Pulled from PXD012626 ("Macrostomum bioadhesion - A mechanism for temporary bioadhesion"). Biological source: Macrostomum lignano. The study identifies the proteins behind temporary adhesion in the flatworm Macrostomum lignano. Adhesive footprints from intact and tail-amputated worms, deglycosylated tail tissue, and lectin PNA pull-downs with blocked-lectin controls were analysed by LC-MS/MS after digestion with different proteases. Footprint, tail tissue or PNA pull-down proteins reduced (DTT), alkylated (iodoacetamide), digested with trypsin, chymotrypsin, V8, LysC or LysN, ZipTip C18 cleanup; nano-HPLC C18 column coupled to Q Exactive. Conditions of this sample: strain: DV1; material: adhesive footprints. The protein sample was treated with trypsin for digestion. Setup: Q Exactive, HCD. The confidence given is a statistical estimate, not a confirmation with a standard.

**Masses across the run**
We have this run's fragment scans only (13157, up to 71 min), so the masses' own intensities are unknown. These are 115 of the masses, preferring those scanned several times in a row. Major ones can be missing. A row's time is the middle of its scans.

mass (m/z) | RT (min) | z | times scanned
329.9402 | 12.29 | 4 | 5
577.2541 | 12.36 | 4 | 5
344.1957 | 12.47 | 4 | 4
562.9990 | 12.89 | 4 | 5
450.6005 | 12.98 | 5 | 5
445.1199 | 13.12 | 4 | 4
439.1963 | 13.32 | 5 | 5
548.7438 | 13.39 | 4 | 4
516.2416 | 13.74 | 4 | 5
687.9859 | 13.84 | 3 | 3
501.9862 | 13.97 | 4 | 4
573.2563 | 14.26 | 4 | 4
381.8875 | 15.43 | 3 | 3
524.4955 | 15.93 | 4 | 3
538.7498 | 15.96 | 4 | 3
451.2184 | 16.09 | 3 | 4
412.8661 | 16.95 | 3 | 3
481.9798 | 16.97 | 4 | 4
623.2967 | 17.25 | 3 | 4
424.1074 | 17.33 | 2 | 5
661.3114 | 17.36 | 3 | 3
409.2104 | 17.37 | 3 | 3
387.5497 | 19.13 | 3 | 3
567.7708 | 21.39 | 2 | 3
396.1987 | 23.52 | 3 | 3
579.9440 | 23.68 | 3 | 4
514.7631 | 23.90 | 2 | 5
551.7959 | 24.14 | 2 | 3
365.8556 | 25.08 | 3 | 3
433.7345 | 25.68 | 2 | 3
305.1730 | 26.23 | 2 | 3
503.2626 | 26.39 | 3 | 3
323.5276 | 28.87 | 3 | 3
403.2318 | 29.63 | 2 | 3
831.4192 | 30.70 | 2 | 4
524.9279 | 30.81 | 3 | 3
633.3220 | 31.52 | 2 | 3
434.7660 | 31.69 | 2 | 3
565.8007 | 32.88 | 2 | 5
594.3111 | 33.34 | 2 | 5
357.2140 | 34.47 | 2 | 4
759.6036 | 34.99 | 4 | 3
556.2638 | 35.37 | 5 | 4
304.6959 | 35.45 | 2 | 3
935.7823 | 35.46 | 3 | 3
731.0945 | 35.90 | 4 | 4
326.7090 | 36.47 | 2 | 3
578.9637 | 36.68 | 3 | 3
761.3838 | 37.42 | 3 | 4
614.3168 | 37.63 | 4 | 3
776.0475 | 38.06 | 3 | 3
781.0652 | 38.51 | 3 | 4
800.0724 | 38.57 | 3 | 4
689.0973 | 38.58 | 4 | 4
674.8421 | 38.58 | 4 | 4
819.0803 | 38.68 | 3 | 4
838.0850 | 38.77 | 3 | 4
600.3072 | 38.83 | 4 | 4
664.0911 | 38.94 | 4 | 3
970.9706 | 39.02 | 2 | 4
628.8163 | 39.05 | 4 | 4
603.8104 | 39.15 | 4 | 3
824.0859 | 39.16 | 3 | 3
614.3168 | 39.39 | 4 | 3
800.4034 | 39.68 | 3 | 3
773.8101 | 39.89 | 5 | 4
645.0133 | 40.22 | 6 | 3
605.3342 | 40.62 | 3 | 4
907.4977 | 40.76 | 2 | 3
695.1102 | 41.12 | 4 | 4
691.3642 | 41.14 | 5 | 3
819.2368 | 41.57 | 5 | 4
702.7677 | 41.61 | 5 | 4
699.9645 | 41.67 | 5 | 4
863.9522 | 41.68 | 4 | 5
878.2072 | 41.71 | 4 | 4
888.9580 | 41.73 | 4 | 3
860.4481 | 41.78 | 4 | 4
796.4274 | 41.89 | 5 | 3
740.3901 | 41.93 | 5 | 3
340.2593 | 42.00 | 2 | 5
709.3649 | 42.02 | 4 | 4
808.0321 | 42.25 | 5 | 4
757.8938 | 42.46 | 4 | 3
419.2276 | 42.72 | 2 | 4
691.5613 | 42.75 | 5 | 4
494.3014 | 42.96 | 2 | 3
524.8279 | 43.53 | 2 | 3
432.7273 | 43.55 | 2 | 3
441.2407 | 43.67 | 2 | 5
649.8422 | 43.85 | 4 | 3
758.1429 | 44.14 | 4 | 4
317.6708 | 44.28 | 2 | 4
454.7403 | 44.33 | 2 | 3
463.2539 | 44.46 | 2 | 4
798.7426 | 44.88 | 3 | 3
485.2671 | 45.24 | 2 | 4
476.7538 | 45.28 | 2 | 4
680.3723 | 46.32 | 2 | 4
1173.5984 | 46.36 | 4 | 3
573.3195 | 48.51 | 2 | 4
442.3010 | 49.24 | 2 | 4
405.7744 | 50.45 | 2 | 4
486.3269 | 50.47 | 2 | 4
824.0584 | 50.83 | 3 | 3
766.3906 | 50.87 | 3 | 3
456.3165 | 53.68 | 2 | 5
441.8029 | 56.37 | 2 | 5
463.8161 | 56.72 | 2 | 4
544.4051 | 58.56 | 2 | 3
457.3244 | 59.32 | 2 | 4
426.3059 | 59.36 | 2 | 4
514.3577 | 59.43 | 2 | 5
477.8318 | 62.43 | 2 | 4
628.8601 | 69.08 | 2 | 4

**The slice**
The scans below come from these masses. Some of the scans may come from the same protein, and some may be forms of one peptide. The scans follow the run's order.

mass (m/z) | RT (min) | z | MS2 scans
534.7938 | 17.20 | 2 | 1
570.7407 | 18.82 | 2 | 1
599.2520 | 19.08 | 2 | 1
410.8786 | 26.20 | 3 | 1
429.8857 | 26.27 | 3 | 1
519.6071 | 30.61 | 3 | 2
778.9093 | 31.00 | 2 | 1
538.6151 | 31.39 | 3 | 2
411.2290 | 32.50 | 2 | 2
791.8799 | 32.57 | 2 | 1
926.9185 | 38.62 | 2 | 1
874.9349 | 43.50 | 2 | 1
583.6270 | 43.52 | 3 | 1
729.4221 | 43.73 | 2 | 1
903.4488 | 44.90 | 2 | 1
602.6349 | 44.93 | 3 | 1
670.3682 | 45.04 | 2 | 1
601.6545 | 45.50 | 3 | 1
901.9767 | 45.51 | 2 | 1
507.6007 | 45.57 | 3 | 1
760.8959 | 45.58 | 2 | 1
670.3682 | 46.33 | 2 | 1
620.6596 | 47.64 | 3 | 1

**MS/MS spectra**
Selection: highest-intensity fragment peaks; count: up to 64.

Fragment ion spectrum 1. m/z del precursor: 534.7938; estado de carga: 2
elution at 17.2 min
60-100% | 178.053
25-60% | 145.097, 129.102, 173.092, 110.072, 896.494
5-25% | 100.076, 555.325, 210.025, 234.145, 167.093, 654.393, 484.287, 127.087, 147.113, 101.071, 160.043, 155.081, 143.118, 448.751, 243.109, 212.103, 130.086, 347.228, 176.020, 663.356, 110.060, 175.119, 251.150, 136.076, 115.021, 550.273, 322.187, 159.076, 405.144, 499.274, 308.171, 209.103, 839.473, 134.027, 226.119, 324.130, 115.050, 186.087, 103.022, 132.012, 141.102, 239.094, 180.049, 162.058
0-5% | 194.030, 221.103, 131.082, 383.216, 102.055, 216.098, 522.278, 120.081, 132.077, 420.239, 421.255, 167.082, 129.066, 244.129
Identified fragments: 101.071: Q immonium, 110.072: H immonium, 129.102: y1-H2O, 130.086: y1-NH3, 145.097: a2, 147.113: y1, 155.081: b2-H2O, 173.092: b2, 212.103: b3-H2O, 216.098: internal TGG, 234.145: y2, 243.109: internal GGQ, 308.171: internal VAH, 322.187: internal AHL, 347.228: y3, 383.216: y7-NH3^2+, 420.239: y8^2+, 421.255: internal VAHL, 448.751: y9^2+, 484.287: y4, 499.274: y10^2+, 555.325: y5, 654.393: y6, 839.473: y8, 896.494: y9
Peptide call: ATGGQVAHLSK (prob. 99%)
Protein: VWFA domain-containing protein (BOX15_Mlig022224g1, A0A267GJ37)

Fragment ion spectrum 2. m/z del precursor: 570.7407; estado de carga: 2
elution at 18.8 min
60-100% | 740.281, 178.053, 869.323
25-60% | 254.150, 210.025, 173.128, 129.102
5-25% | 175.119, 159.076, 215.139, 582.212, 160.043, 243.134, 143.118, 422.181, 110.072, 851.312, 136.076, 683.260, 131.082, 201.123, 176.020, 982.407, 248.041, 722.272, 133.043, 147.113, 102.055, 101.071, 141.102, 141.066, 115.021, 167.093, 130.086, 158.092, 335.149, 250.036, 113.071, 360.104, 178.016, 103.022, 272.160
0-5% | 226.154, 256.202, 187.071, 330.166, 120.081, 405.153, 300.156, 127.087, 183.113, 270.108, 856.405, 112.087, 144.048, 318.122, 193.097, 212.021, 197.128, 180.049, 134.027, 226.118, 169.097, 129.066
Identified fragments: 102.055: E immonium, 112.087: R-NH3 immonium, 131.082: a2, 133.043: C(cam) immonium, 141.066: b2-H2O, 158.092: y1-NH3, 159.076: b2, 173.128: internal SL-CO, 175.119: y1, 183.113: internal SL-H2O, 187.071: internal EG, 201.123: internal SL, 215.139: internal LE-CO, 243.134: internal LE, 254.150: b3-H2O, 272.160: b3, 300.156: internal LEG, 318.122: y2-NH3, 330.166: internal SLE, 335.149: y2, 405.153: y3-NH3, 422.181: y3, 582.212: y4, 683.260: y5, 722.272: y6-H2O, 740.281: y6, 851.312: y7-H2O, 869.323: y7, 982.407: y8
Peptide call: ASLEGTC[Carbamidomethyl]SC[Carbamidomethyl]R (prob. 99%)
Protein: VWFA domain-containing protein (BOX15_Mlig022224g1, A0A267GJ37)

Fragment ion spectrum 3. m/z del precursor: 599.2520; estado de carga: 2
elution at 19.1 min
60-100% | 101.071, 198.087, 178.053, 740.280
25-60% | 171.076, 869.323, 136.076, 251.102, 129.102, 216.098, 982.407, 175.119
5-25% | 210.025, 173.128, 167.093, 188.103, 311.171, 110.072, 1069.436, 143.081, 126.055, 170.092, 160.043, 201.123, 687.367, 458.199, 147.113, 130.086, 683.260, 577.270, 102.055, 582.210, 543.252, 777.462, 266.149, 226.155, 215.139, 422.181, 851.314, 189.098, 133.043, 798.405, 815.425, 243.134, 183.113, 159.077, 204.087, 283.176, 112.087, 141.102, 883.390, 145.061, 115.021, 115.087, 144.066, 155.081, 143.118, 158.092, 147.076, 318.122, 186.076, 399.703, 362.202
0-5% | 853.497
Compared with scan 2, the neutral mass is about 57.02 Da heavier. The peaks in common include that scan's y1, y3, y4, y5, y6, y7 and y8. Shifted by that mass: that scan's b2 to 216.098.
Identified fragments: 101.071: a1, 102.055: E immonium, 112.087: R-NH3 immonium, 133.043: C(cam) immonium, 158.092: y1-NH3, 159.077: internal GT, 173.128: internal SL-CO, 175.119: y1, 183.113: internal SL-H2O, 188.103: a2, 198.087: b2-H2O, 201.123: internal SL, 215.139: internal LE-CO, 216.098: b2, 243.134: internal LE, 311.171: b3-H2O, 318.122: y2-NH3, 422.181: y3, 582.210: y4, 683.260: y5, 740.280: y6, 851.314: y7-H2O, 869.323: y7, 982.407: y8, 1069.436: y9
Peptide call: [Carbamidomethyl]-ASLEGTC[Carbamidomethyl]SC[Carbamidomethyl]R (prob. 85%) or something unlisted (prob. 15%)
Protein: VWFA domain-containing protein (BOX15_Mlig022224g1, A0A267GJ37)

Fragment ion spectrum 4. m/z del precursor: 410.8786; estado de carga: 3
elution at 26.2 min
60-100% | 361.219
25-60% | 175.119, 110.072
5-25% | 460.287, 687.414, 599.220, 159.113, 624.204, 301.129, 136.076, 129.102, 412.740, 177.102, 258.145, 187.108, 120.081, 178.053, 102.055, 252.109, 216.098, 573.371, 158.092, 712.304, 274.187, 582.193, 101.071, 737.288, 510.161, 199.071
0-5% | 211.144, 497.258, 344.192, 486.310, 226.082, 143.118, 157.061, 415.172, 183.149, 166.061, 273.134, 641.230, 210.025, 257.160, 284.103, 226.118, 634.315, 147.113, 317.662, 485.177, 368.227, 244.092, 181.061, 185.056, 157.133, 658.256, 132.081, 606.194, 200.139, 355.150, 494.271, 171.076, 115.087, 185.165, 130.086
Identified fragments: 102.055: E immonium, 110.072: H immonium, 136.076: Y immonium, 158.092: y1-NH3, 159.113: internal VS-CO, 175.119: y1, 187.108: internal VS, 216.098: a2, 226.082: b2-H2O, 244.092: b2, 252.109: internal HN, 257.160: y2-NH3, 273.134: internal YH-CO, 274.187: y2, 301.129: internal YH, 344.192: y3-NH3, 361.219: y3, 412.740: y7^2+, 415.172: internal YHN, 460.287: y4, 494.271: y8^2+, 573.371: y5, 641.230: b5-NH3, 658.256: b5, 687.414: y6
Peptide call: NEYHNLVSVR (prob. 99%)
Protein: VWFA domain-containing protein (BOX15_Mlig022224g1, A0A267GJ37)

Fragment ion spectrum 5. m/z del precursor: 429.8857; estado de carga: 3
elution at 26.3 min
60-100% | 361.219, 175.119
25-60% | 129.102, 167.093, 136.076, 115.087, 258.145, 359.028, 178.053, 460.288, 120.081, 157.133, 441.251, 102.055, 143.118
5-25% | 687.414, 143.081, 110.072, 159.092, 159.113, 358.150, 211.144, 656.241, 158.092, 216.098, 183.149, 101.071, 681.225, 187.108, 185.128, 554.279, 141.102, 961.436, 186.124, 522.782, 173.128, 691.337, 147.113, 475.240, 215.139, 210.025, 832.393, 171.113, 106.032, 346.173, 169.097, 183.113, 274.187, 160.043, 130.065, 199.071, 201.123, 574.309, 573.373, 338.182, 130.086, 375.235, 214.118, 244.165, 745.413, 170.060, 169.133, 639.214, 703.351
Compared with scan 4, the neutral mass is about 57.02 Da heavier. The peaks in common include that scan's y1, y2, y3, y4, y5 and y6. Shifted by that mass, divided by the ion's charge: scan 4's y7^2+ to 441.251, y8^2+ to 522.782.
Identified fragments: 102.055: E immonium, 110.072: H immonium, 136.076: Y immonium, 158.092: y1-NH3, 175.119: y1, 216.098: a2, 274.187: y2, 361.219: y3, 441.251: y7^2+, 460.288: y4, 522.782: y8^2+, 573.373: y5, 687.414: y6
Peptide call: NEYH[Carbamidomethyl]NLVSVR (prob. 90%)
Protein: VWFA domain-containing protein (BOX15_Mlig022224g1, A0A267GJ37)

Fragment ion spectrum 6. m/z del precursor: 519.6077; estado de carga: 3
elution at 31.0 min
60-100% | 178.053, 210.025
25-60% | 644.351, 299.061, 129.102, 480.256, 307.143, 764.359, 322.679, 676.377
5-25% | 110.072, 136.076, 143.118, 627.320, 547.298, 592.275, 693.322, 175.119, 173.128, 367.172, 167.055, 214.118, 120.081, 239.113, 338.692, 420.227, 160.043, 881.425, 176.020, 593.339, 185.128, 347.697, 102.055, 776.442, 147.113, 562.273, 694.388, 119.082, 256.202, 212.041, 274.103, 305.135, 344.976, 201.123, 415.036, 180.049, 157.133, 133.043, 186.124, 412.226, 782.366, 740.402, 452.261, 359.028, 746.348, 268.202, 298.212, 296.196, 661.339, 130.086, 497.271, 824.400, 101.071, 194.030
Identified fragments: 101.071: Q immonium, 110.072: H immonium, 129.102: y1-H2O, 130.086: y1-NH3, 133.043: C(cam) immonium, 147.113: y1, 239.113: b2, 274.103: internal TGD, 307.143: y2, 338.692: b6-H2O^2+, 347.697: b6^2+, 367.172: b3, 420.227: y3, 452.261: a4, 480.256: b4, 592.275: y5, 593.339: b5, 676.377: b6-H2O, 693.322: y6, 694.388: b6, 746.348: y7-H2O, 764.359: y7
Peptide call: HTQIITVATGDLC[Carbamidomethyl]K (prob. 99%)
Protein: VWFA domain-containing protein (BOX15_Mlig022224g1, A0A267GJ37)

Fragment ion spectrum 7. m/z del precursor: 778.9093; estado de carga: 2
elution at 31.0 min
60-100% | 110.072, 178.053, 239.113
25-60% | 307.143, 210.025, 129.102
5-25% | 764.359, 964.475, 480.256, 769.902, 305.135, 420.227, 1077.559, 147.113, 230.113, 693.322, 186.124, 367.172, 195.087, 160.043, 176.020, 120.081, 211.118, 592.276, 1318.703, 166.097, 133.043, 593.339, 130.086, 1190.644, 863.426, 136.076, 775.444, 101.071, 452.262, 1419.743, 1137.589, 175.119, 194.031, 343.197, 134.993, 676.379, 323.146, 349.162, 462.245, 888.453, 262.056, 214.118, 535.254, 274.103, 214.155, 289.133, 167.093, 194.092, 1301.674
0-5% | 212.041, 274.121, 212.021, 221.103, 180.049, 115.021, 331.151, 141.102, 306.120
Same neutral mass as scan 6, at another charge and at about the same time. Shared peaks include that scan's b4, b5, y1, y2, y3, y5, y6 and y7.
Identified fragments: 101.071: Q immonium, 110.072: H immonium, 129.102: y1-H2O, 130.086: y1-NH3, 133.043: C(cam) immonium, 147.113: y1, 211.118: a2, 221.103: b2-H2O, 230.113: internal TQ, 239.113: b2, 274.103: internal TGD, 274.121: internal LC[Carbamidomethyl], 289.133: y2-H2O, 307.143: y2, 343.197: internal TQI, 349.162: b3-H2O, 367.172: b3, 420.227: y3, 452.262: a4, 462.245: b4-H2O, 480.256: b4, 535.254: y4, 592.276: y5, 593.339: b5, 676.379: b6-H2O, 693.322: y6, 764.359: y7, 769.902: p-H2O^2+, 775.444: b7-H2O, 863.426: y8, 964.475: y9, 1077.559: y10, 1137.589: b11, 1190.644: y11, 1301.674: y12-NH3, 1318.703: y12, 1419.743: y13
Peptide call: HTQIITVATGDLC[Carbamidomethyl]K (prob. 99%)
Protein: VWFA domain-containing protein (BOX15_Mlig022224g1, A0A267GJ37)

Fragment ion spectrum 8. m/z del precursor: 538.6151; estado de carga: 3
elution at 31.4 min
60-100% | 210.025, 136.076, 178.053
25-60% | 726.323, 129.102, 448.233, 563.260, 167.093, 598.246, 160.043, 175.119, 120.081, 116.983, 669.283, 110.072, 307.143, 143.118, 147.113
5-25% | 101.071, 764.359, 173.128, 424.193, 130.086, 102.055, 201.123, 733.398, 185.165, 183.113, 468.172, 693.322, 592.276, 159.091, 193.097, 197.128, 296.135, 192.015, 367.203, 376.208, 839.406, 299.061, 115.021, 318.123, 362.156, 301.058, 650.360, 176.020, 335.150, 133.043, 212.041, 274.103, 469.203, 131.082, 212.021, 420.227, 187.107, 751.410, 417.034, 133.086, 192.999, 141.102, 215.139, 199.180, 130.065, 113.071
Identified fragments: 101.071: Q immonium, 110.072: H immonium, 129.102: y1-H2O, 130.086: y1-NH3, 133.043: C(cam) immonium, 147.113: y1, 167.093: a1, 274.103: internal TGD, 296.135: b2, 307.143: y2, 367.203: b6-H2O^2+, 376.208: b6^2+, 420.227: y3, 424.193: b3, 592.276: y5, 650.360: b5, 693.322: y6, 733.398: b6-H2O, 751.410: b6, 764.359: y7
Peptide call: H[Carbamidomethyl]TQIITVATGDLC[Carbamidomethyl]K (prob. 45%) or [Carbamidomethyl]-HTQIITVATGDLC[Carbamidomethyl]K (prob. 25%) or something unlisted (prob. 30%)
Protein: VWFA domain-containing protein (BOX15_Mlig022224g1, A0A267GJ37), if the peptide is right

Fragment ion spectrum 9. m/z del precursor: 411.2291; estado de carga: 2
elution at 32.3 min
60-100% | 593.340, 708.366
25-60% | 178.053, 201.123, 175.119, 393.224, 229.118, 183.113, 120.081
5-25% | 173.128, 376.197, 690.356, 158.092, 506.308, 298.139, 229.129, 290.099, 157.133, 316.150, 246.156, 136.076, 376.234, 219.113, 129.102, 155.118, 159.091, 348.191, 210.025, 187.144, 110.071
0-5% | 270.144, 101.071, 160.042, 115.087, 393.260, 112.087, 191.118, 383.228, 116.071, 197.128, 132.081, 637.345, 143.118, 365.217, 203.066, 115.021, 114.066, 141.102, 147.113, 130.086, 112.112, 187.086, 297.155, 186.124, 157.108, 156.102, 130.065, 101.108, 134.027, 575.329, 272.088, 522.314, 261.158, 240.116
Identified fragments: 112.087: R-NH3 immonium, 120.081: F immonium, 157.108: y1-H2O, 158.092: y1-NH3, 175.119: y1, 191.118: internal FA-CO, 201.123: a2, 203.066: internal DS, 219.113: internal FA, 229.118: b2, 229.129: y2-NH3, 246.156: y2, 261.158: internal IF, 298.139: b3-H2O, 316.150: b3, 348.191: internal SIF, 376.197: y3-NH3, 393.224: y3, 506.308: y4, 575.329: y5-H2O, 593.340: y5, 690.356: y6-H2O, 708.366: y6
Peptide call: LDSIFAR (prob. 99%)
Protein: VWFA domain-containing protein (BOX15_Mlig022224g1, A0A267GJ37)

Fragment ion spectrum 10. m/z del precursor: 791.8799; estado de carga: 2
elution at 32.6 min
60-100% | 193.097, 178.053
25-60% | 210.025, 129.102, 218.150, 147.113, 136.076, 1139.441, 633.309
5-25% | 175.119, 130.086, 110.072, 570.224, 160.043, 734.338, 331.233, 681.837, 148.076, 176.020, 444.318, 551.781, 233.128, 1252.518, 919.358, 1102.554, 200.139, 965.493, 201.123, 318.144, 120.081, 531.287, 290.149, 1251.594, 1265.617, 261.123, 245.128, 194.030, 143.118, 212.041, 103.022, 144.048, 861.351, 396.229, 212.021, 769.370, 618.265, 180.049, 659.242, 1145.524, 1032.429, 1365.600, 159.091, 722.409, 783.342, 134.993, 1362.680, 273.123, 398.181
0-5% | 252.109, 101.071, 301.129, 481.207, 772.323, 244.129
Identified fragments: 110.072: H immonium, 129.102: y1-H2O, 130.086: y1-NH3, 136.076: Y immonium, 147.113: y1, 193.097: a1, 200.139: y2-H2O, 201.123: y2-NH3, 218.150: y2, 233.128: internal PY-CO, 252.109: internal HN, 261.123: internal PY, 290.149: a2, 301.129: internal YH, 318.144: b2, 331.233: y3, 398.181: internal PYH, 444.318: y4, 481.207: b3, 551.781: y9^2+, 570.224: b8^2+, 618.265: b4, 633.309: y10^2+, 681.837: y11^2+, 722.409: y6, 861.351: b6, 965.493: y8, 1102.554: y9, 1139.441: b8, 1252.518: b9, 1265.617: y10, 1365.600: b10
Peptide call: [Carbamidomethyl]-YPYHNEYDILAK (prob. 85%) or something unlisted (prob. 15%)
Protein: VWFA domain-containing protein (BOX15_Mlig022224g1, A0A267GJ37)

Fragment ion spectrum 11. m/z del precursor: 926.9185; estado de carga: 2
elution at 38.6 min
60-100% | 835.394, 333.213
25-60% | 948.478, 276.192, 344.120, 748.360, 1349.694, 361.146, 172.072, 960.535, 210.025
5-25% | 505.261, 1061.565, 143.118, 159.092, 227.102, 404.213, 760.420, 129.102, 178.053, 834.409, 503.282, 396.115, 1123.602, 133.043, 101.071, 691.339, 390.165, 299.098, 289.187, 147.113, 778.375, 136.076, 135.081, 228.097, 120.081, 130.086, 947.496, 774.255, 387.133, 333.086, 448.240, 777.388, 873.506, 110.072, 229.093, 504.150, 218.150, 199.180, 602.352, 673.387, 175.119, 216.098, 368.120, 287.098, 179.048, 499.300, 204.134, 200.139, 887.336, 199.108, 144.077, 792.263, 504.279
Identified fragments: 129.102: y1-H2O, 130.086: y1-NH3, 133.043: C(cam) immonium, 136.076: Y immonium, 144.077: a2, 147.113: y1, 172.072: b2, 200.139: y2-H2O, 218.150: y2, 229.093: b3, 289.187: y3, 333.086: internal GDC[Carbamidomethyl], 344.120: b4, 387.133: internal C[Carbamidomethyl]PE, 390.165: internal PEY, 404.213: y4, 503.282: y5, 504.150: b5, 602.352: y6, 673.387: y7, 760.420: y8, 873.506: y9, 960.535: y10, 1123.602: y11, 1349.694: y13
Peptide call: [Carbamidomethyl]-GGGDC[Carbamidomethyl]PEYSLSAVVDAAK (prob. 75%) or something unlisted (prob. 25%)
Protein: VWFA domain-containing protein (BOX15_Mlig022224g1, A0A267GJ37), if the peptide is right

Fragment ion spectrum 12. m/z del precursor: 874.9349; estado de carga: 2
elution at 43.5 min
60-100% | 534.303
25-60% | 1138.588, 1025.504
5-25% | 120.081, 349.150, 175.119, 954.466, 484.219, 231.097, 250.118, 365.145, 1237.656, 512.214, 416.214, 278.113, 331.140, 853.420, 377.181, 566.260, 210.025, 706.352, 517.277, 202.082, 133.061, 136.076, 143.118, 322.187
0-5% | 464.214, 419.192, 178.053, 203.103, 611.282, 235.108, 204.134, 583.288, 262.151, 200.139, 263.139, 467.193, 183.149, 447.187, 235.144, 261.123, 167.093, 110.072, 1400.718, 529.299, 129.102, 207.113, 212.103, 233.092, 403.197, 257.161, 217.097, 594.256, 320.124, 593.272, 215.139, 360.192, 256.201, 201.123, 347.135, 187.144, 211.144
Identified fragments: 120.081: F immonium, 136.076: Y immonium, 175.119: y1, 202.082: internal SN, 207.113: a2, 217.097: b2-H2O, 235.108: b2, 235.144: internal YV-CO, 250.118: internal NY-CO, 257.161: y2-NH3, 261.123: internal PY, 263.139: internal YV, 278.113: internal NY, 320.124: internal FGD, 331.140: b3-H2O, 347.135: internal SNY-H2O, 349.150: b3, 360.192: internal PYV, 365.145: internal SNY, 377.181: internal NYV, 464.214: internal SNYV, 484.219: a4, 512.214: b4, 517.277: y4-NH3, 534.303: y4, 583.288: a5, 593.272: b5-H2O, 594.256: b5-NH3, 611.282: b5, 706.352: y6, 853.420: y7, 954.466: y8, 1025.504: y9, 1138.588: y10, 1237.656: y11, 1400.718: y12
Peptide call: FSNYVIATFGDPYVR (prob. 99%)
Protein: VWFA domain-containing protein (BOX15_Mlig022224g1, A0A267GJ37)

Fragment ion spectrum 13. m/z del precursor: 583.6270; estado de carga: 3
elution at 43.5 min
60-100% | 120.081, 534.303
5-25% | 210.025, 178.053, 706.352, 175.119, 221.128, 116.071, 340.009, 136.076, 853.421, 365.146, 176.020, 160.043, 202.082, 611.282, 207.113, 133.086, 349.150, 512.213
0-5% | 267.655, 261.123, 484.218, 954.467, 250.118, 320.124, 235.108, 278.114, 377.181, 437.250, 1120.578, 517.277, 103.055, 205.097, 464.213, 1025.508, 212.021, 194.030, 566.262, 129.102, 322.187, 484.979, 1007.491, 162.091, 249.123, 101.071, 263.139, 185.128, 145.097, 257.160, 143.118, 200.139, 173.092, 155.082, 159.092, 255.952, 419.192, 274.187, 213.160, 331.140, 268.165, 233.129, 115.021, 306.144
Same neutral mass as scan 12, at another charge and at about the same time. The peaks in common include that scan's b4, b5, y1, y4, y6, y7, y8 and y9.
Identified fragments: 120.081: F immonium, 136.076: Y immonium, 145.097: internal AT-CO, 155.082: internal AT-H2O, 173.092: internal AT, 175.119: y1, 185.128: internal IA, 202.082: internal SN, 205.097: internal FG, 207.113: a2, 213.160: internal VI, 221.128: internal TF-CO, 233.129: internal PY-CO, 235.108: b2, 249.123: internal TF, 250.118: internal NY-CO, 257.160: y2-NH3, 261.123: internal PY, 263.139: internal YV, 267.655: y4^2+, 274.187: y2, 278.114: internal NY, 306.144: internal TFG, 320.124: internal FGD, 331.140: b3-H2O, 349.150: b3, 365.146: internal SNY, 377.181: internal NYV, 437.250: y3, 464.213: internal SNYV, 484.218: a4, 512.213: b4, 517.277: y4-NH3, 534.303: y4, 611.282: b5, 706.352: y6, 853.421: y7, 954.467: y8, 1007.491: y9-H2O, 1025.508: y9, 1120.578: y10-H2O
Peptide call: FSNYVIATFGDPYVR (prob. 99%)
Protein: VWFA domain-containing protein (BOX15_Mlig022224g1, A0A267GJ37)

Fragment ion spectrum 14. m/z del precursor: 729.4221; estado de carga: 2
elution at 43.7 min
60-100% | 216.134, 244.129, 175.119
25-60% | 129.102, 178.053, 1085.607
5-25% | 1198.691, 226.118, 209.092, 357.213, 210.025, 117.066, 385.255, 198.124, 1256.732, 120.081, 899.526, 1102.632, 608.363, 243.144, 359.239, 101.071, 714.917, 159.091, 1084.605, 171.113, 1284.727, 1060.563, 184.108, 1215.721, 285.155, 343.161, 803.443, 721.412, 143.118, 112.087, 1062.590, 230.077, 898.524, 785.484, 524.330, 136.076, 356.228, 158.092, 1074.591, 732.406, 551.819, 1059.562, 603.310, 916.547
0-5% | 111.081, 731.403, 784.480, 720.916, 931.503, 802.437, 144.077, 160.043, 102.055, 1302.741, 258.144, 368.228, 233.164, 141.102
Identified fragments: 112.087: R-NH3 immonium, 117.066: a1, 120.081: F immonium, 158.092: y1-NH3, 159.091: W immonium, 175.119: y1, 216.134: a2, 226.118: b2-H2O, 244.129: b2, 357.213: b3, 368.228: y3-NH3, 385.255: y3, 524.330: y4-NH3, 720.916: p-NH3^2+, 721.412: p-NH3^2+ iso1, 784.480: y6-NH3, 898.524: y7-NH3, 1084.605: y8-NH3
Peptide call: [Carbamidomethyl]-SVIWNFIRPIR (prob. 40%) or something unlisted (prob. 60%)
Protein: VWFA domain-containing protein (BOX15_Mlig022224g1, A0A267GJ37), if the peptide is right

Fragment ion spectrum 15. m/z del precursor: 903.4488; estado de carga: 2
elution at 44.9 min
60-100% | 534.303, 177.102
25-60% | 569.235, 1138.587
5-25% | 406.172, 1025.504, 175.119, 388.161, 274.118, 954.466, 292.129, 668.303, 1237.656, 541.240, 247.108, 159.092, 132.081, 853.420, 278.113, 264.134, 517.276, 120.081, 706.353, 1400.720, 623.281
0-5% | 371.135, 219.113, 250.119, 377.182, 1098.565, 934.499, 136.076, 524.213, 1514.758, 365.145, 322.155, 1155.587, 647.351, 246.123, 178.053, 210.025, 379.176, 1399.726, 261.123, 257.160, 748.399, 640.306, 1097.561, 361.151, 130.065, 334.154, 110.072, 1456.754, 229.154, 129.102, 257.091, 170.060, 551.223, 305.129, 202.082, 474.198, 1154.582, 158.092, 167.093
Relative to scan 13, the neutral mass is about 57.02 Da heavier. The peaks in common include that scan's y1, y4, y6, y7, y8 and y9. Moved by the same mass: scan 13's b2 to 292.129, b3 to 406.172, b4 to 569.235, b5 to 668.303.
Identified fragments: 120.081: F immonium, 136.076: Y immonium, 158.092: y1-NH3, 175.119: y1, 177.102: a1, 202.082: internal SN, 250.119: internal NY-CO, 257.160: y2-NH3, 261.123: internal PY, 264.134: a2, 274.118: b2-H2O, 278.113: internal NY, 292.129: b2, 365.145: internal SNY, 377.182: internal NYV, 388.161: b3-H2O, 406.172: b3, 517.276: y4-NH3, 534.303: y4, 541.240: a4, 551.223: b4-H2O, 569.235: b4, 640.306: a5, 668.303: b5, 706.353: y6, 853.420: y7, 954.466: y8, 1025.504: y9, 1138.587: y10, 1237.656: y11, 1400.720: y12, 1514.758: y13
Peptide call: [Carbamidomethyl]-FSNYVIATFGDPYVR (prob. 75%) or something unlisted (prob. 25%)
Protein: VWFA domain-containing protein (BOX15_Mlig022224g1, A0A267GJ37), if the peptide is right

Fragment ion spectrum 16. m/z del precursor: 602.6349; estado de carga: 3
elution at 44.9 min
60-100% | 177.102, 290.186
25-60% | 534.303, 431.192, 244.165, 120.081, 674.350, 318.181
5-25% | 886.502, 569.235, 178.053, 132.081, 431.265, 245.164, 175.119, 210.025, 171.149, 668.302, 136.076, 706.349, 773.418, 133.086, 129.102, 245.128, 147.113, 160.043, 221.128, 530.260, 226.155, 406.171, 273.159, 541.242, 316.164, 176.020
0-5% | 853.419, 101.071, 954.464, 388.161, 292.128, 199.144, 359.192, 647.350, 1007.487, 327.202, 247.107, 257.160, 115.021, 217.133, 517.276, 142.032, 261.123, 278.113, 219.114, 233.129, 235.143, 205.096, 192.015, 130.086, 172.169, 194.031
Relative to scan 13, this peptide measures about 57.02 Da heavier. The peaks in common include that scan's y1, y4, y6, y7 and y8. Shifted by that mass: scan 13's b2 to 292.128, b3 to 406.171, b4 to 569.235, b5 to 668.302.
Identified fragments: 120.081: F immonium, 136.076: Y immonium, 175.119: y1, 177.102: a1, 205.096: b1, 257.160: y2-NH3, 292.128: b2, 316.164: y5-H2O^2+, 388.161: b3-H2O, 406.171: b3, 517.276: y4-NH3, 534.303: y4, 541.242: a4, 569.235: b4, 668.302: b5, 706.349: y6, 853.419: y7, 954.464: y8, 1007.487: y9-H2O
Peptide call: [Carbamidomethyl]-FSNYVIATFGDPYVR (prob. 90%)
Protein: VWFA domain-containing protein (BOX15_Mlig022224g1, A0A267GJ37)

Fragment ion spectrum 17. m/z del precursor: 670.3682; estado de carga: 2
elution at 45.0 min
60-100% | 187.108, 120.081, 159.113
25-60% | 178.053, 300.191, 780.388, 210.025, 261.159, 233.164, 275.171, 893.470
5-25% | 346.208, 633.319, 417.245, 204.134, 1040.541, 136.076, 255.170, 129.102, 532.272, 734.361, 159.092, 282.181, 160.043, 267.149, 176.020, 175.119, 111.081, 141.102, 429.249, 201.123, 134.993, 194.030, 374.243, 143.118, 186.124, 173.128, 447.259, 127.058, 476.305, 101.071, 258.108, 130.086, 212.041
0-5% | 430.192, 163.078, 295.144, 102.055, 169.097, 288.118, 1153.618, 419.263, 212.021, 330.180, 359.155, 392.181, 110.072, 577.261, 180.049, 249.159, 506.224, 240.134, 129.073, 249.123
Identified fragments: none made
Peptide call: unassigned

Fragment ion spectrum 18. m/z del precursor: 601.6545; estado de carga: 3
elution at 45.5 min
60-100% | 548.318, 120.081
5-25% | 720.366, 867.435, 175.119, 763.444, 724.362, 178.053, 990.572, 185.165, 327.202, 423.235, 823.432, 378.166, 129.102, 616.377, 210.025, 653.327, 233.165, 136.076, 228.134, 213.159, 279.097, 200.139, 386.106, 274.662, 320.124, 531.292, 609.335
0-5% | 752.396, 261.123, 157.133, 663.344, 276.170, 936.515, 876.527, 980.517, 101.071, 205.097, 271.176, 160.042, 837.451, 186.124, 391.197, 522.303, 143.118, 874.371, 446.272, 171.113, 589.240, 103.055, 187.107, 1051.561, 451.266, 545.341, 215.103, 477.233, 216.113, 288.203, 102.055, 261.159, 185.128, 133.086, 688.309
Identified fragments: 120.081: F immonium, 136.076: Y immonium, 143.118: internal VA-CO, 157.133: internal AL-CO, 171.113: internal VA, 175.119: y1, 185.128: internal AL, 205.097: internal FG, 233.165: internal LF-CO, 261.123: internal PY, 261.159: internal LF, 271.176: y2-NH3, 274.662: y4^2+, 276.170: b2, 279.097: internal DY, 288.203: y2, 320.124: internal FGD, 378.166: internal DYV, 391.197: b3, 451.266: y3, 477.233: internal DYVV, 531.292: y4-NH3, 548.318: y4, 653.327: b5, 663.344: y5, 720.366: y6, 752.396: b6, 823.432: b7, 867.435: y7, 936.515: b8, 980.517: y8, 1051.561: y9
Peptide call: FKDYVVALFGDPYIR (prob. 99%)
Protein: VWFA domain-containing protein (BOX15_Mlig022224g1, A0A267GJ37)
Further peaks fit a co-eluting peptide: VLNLFAVTGIR, 2+, precursor 601.87. Ions: 213.159: b2, 327.202: b3, 446.272: y4, 545.341: y5, 616.377: y6, 763.444: y7, 876.527: y8, 990.572: y9

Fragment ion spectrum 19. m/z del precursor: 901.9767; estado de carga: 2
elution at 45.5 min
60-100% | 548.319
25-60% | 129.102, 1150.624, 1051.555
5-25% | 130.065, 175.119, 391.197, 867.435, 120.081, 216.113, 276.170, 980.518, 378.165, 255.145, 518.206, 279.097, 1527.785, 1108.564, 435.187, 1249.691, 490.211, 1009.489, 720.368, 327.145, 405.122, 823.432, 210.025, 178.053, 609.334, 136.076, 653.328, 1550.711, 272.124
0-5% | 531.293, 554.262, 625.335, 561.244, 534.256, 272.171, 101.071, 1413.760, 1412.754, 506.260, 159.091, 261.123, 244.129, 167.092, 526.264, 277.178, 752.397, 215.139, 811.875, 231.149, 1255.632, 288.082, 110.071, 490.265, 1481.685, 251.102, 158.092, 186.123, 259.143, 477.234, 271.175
The same neutral mass as scan 18, at another charge and at about the same time. The peaks in common include scan 18's b6, b7, y1, y4, y6, y7, y8 and y9.
Identified fragments: 120.081: F immonium, 136.076: Y immonium, 158.092: y1-NH3, 175.119: y1, 244.129: internal KD, 251.102: internal DY-CO, 259.143: b2-NH3, 261.123: internal PY, 271.175: y2-NH3, 276.170: b2, 279.097: internal DY, 378.165: internal DYV, 391.197: b3, 477.234: internal DYVV, 506.260: internal KDYV, 526.264: a4, 531.293: y4-NH3, 548.319: y4, 554.262: b4, 625.335: a5, 653.328: b5, 720.368: y6, 752.397: b6, 823.432: b7, 867.435: y7, 980.518: y8, 1051.555: y9, 1150.624: y10, 1249.691: y11, 1255.632: b11, 1412.754: y12, 1413.760: y12 iso1, 1527.785: y13
Peptide call: FKDYVVALFGDPYIR (prob. 99%)
Protein: VWFA domain-containing protein (BOX15_Mlig022224g1, A0A267GJ37)

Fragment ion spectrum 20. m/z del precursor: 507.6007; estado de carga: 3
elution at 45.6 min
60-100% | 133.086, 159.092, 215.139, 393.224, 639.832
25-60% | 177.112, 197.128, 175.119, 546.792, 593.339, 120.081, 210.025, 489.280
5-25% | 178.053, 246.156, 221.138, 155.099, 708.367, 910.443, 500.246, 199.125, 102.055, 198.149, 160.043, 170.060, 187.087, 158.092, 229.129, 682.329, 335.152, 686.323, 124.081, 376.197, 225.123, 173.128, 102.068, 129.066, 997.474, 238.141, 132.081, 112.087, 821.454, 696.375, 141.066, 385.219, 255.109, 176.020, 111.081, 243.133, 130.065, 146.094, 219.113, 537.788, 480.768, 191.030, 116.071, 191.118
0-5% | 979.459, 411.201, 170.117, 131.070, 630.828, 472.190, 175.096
Compared with scan 9, this peptide measures about 699.34 Da heavier. Recurring here: that scan's y1, y2, y3, y5 and y6.
Identified fragments: 102.055: a1, 112.087: R-NH3 immonium, 120.081: F immonium, 158.092: y1-NH3, 159.092: W immonium, 175.119: y1, 191.118: internal FA-CO, 215.139: a2, 219.113: internal FA, 225.123: b2-H2O, 229.129: y2-NH3, 243.133: b2, 246.156: y2, 376.197: y3-NH3, 385.219: internal DRL, 393.224: y3, 411.201: b3-H2O, 480.768: y8-NH3^2+, 489.280: y8^2+, 500.246: internal DRLD, 537.788: y9-H2O^2+, 546.792: y9^2+, 593.339: y5, 630.828: y10-H2O^2+, 639.832: y10^2+, 682.329: b5-H2O, 696.375: y11^2+, 708.367: y6, 821.454: y7, 910.443: b7-H2O, 997.474: b8-H2O
Peptide call: ELWDRLDSIFAR (prob. 99%)
Protein: VWFA domain-containing protein (BOX15_Mlig022224g1, A0A267GJ37)

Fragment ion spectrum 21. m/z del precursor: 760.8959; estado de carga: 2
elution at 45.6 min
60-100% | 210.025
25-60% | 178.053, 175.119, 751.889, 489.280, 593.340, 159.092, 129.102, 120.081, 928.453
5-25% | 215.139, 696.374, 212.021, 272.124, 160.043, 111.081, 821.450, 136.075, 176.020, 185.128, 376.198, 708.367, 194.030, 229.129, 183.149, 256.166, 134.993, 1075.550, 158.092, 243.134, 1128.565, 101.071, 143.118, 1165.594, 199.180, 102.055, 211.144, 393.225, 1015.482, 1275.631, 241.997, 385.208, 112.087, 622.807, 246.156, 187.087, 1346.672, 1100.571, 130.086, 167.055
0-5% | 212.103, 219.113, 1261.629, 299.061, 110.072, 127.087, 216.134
Same neutral mass as scan 20, in a different charge state and at about the same time. Shared peaks include scan 20's y1, y2, y3, y5, y6, y7, y8^2+ and y11^2+.
Identified fragments: 102.055: a1, 112.087: R-NH3 immonium, 120.081: F immonium, 158.092: y1-NH3, 159.092: W immonium, 175.119: y1, 215.139: a2, 219.113: internal FA, 229.129: y2-NH3, 243.134: b2, 246.156: y2, 376.198: y3-NH3, 393.225: y3, 489.280: y8^2+, 593.340: y5, 696.374: y11^2+, 708.367: y6, 751.889: p-H2O^2+, 821.450: y7, 928.453: b7, 1015.482: b8, 1075.550: y9-NH3, 1100.571: a9, 1128.565: b9, 1261.629: y10-NH3, 1275.631: b10, 1346.672: b11
Peptide call: ELWDRLDSIFAR (prob. 99%)
Protein: VWFA domain-containing protein (BOX15_Mlig022224g1, A0A267GJ37)

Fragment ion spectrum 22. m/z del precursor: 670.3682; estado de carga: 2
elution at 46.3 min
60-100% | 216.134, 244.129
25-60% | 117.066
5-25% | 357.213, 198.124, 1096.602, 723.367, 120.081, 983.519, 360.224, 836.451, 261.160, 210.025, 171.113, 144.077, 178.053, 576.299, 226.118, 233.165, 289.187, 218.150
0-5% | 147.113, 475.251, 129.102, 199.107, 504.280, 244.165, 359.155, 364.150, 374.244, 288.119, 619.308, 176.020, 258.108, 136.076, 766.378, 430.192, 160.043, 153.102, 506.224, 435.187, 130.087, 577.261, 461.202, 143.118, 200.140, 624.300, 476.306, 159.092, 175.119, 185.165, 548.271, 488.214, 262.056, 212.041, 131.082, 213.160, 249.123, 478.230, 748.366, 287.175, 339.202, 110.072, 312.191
Identified fragments: 117.066: a1, 120.081: F immonium, 129.102: y1-H2O, 130.087: y1-NH3, 147.113: y1, 185.165: internal VL-CO, 200.140: y2-H2O, 213.160: internal VL, 216.134: a2, 218.150: y2, 226.118: b2-H2O, 233.165: internal LF-CO, 244.129: b2, 249.123: internal FT, 258.108: internal DAA, 261.160: internal LF, 288.119: internal TDA, 289.187: y3, 339.202: b3-H2O, 357.213: b3, 359.155: internal TDAA, 360.224: y4, 364.150: internal FTD, 374.244: internal LFL, 435.187: internal FTDA, 475.251: y5, 504.280: b4, 576.299: y6, 723.367: y7, 836.451: y8, 983.519: y9, 1096.602: y10
Peptide call: [Carbamidomethyl]-SVLFLFTDAAAK (prob. 65%) or something unlisted (prob. 35%)
Protein: VWFA domain-containing protein (BOX15_Mlig022224g1, A0A267GJ37), if the peptide is right

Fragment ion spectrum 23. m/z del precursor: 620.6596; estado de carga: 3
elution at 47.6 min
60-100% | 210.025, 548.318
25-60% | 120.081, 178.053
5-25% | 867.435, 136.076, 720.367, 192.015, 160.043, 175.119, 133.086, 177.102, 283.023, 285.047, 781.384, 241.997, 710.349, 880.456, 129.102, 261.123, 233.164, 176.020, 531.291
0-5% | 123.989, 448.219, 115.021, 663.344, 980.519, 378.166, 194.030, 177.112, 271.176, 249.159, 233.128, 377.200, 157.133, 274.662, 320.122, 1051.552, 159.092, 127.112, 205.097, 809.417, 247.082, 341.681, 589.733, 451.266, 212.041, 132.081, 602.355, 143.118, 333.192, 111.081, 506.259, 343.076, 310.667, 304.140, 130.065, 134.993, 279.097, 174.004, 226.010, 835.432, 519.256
Relative to scan 18, the neutral mass is about 57.02 Da heavier. The peaks in common include that scan's y3, y4, y4^2+, y5, y6, y7, y8 and y9. Moved by the same mass: that scan's b2 to 333.192, b3 to 448.219, b5 to 710.349, b6 to 809.417, b7 to 880.456.
Identified fragments: 120.081: F immonium, 136.076: Y immonium, 175.119: y1, 177.102: a1, 205.097: b1, 233.128: internal PY-CO, 261.123: internal PY, 271.176: y2-NH3, 274.662: y4^2+, 279.097: internal DY, 320.122: internal FGD, 333.192: b2, 378.166: internal DYV, 448.219: b3, 451.266: y3, 506.259: internal KDYV, 531.291: y4-NH3, 548.318: y4, 663.344: y5, 710.349: b5, 720.367: y6, 809.417: b6, 867.435: y7, 880.456: b7, 980.519: y8, 1051.552: y9
Peptide call: [Carbamidomethyl]-FKDYVVALFGDPYIR (prob. 90%)
Protein: VWFA domain-containing protein (BOX15_Mlig022224g1, A0A267GJ37)

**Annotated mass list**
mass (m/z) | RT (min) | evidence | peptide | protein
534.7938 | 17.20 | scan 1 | ATGGQVAHLSK | VWFA domain-containing protein (A0A267GJ37)
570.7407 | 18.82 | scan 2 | ASLEGTC[Carbamidomethyl]SC[Carbamidomethyl]R | VWFA domain-containing protein (A0A267GJ37)
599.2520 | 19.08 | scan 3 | [Carbamidomethyl]-ASLEGTC[Carbamidomethyl]SC[Carbamidomethyl]R | VWFA domain-containing protein (A0A267GJ37)
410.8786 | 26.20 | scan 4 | NEYHNLVSVR | VWFA domain-containing protein (A0A267GJ37)
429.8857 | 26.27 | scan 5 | NEYH[Carbamidomethyl]NLVSVR | VWFA domain-containing protein (A0A267GJ37)
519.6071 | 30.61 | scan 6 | HTQIITVATGDLC[Carbamidomethyl]K | VWFA domain-containing protein (A0A267GJ37)
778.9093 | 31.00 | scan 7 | HTQIITVATGDLC[Carbamidomethyl]K | VWFA domain-containing protein (A0A267GJ37)
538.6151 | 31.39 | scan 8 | H[Carbamidomethyl]TQIITVATGDLC[Carbamidomethyl]K (only a guess) | VWFA domain-containing protein (A0A267GJ37), if the peptide is right
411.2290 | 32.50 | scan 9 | LDSIFAR | VWFA domain-containing protein (A0A267GJ37)
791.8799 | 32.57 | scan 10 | [Carbamidomethyl]-YPYHNEYDILAK | VWFA domain-containing protein (A0A267GJ37)
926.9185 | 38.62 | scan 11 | [Carbamidomethyl]-GGGDC[Carbamidomethyl]PEYSLSAVVDAAK (uncertain) | VWFA domain-containing protein (A0A267GJ37), if the peptide is right
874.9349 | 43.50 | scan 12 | FSNYVIATFGDPYVR | VWFA domain-containing protein (A0A267GJ37)
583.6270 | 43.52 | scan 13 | FSNYVIATFGDPYVR | VWFA domain-containing protein (A0A267GJ37)
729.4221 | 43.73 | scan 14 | [Carbamidomethyl]-SVIWNFIRPIR (only a guess) | VWFA domain-containing protein (A0A267GJ37), if the peptide is right
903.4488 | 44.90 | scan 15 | [Carbamidomethyl]-FSNYVIATFGDPYVR (uncertain) | VWFA domain-containing protein (A0A267GJ37), if the peptide is right
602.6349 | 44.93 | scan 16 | [Carbamidomethyl]-FSNYVIATFGDPYVR | VWFA domain-containing protein (A0A267GJ37)
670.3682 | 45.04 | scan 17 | unassigned | -
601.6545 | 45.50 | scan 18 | FKDYVVALFGDPYIR | VWFA domain-containing protein (A0A267GJ37)
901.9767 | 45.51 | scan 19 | FKDYVVALFGDPYIR | VWFA domain-containing protein (A0A267GJ37)
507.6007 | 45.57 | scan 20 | ELWDRLDSIFAR | VWFA domain-containing protein (A0A267GJ37)
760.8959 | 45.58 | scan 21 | ELWDRLDSIFAR | VWFA domain-containing protein (A0A267GJ37)
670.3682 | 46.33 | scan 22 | [Carbamidomethyl]-SVLFLFTDAAAK (uncertain) | VWFA domain-containing protein (A0A267GJ37), if the peptide is right
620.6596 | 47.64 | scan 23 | [Carbamidomethyl]-FKDYVVALFGDPYIR | VWFA domain-containing protein (A0A267GJ37)

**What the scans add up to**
- Scans 1, 2, 3, 4, 5, 6, 7, 9, 10, 12, 13, 16, 18, 19, 20, 21 and 23: 9 peptides of VWFA domain-containing protein (BOX15_Mlig022224g1, A0A267GJ37). These scans cover residues 94-108, 199-208, 249-258, 338-352, 362-373, 425-438 and 442-464 of its 4112 residues. Scans 8, 11, 14, 15 and 22 may belong here too.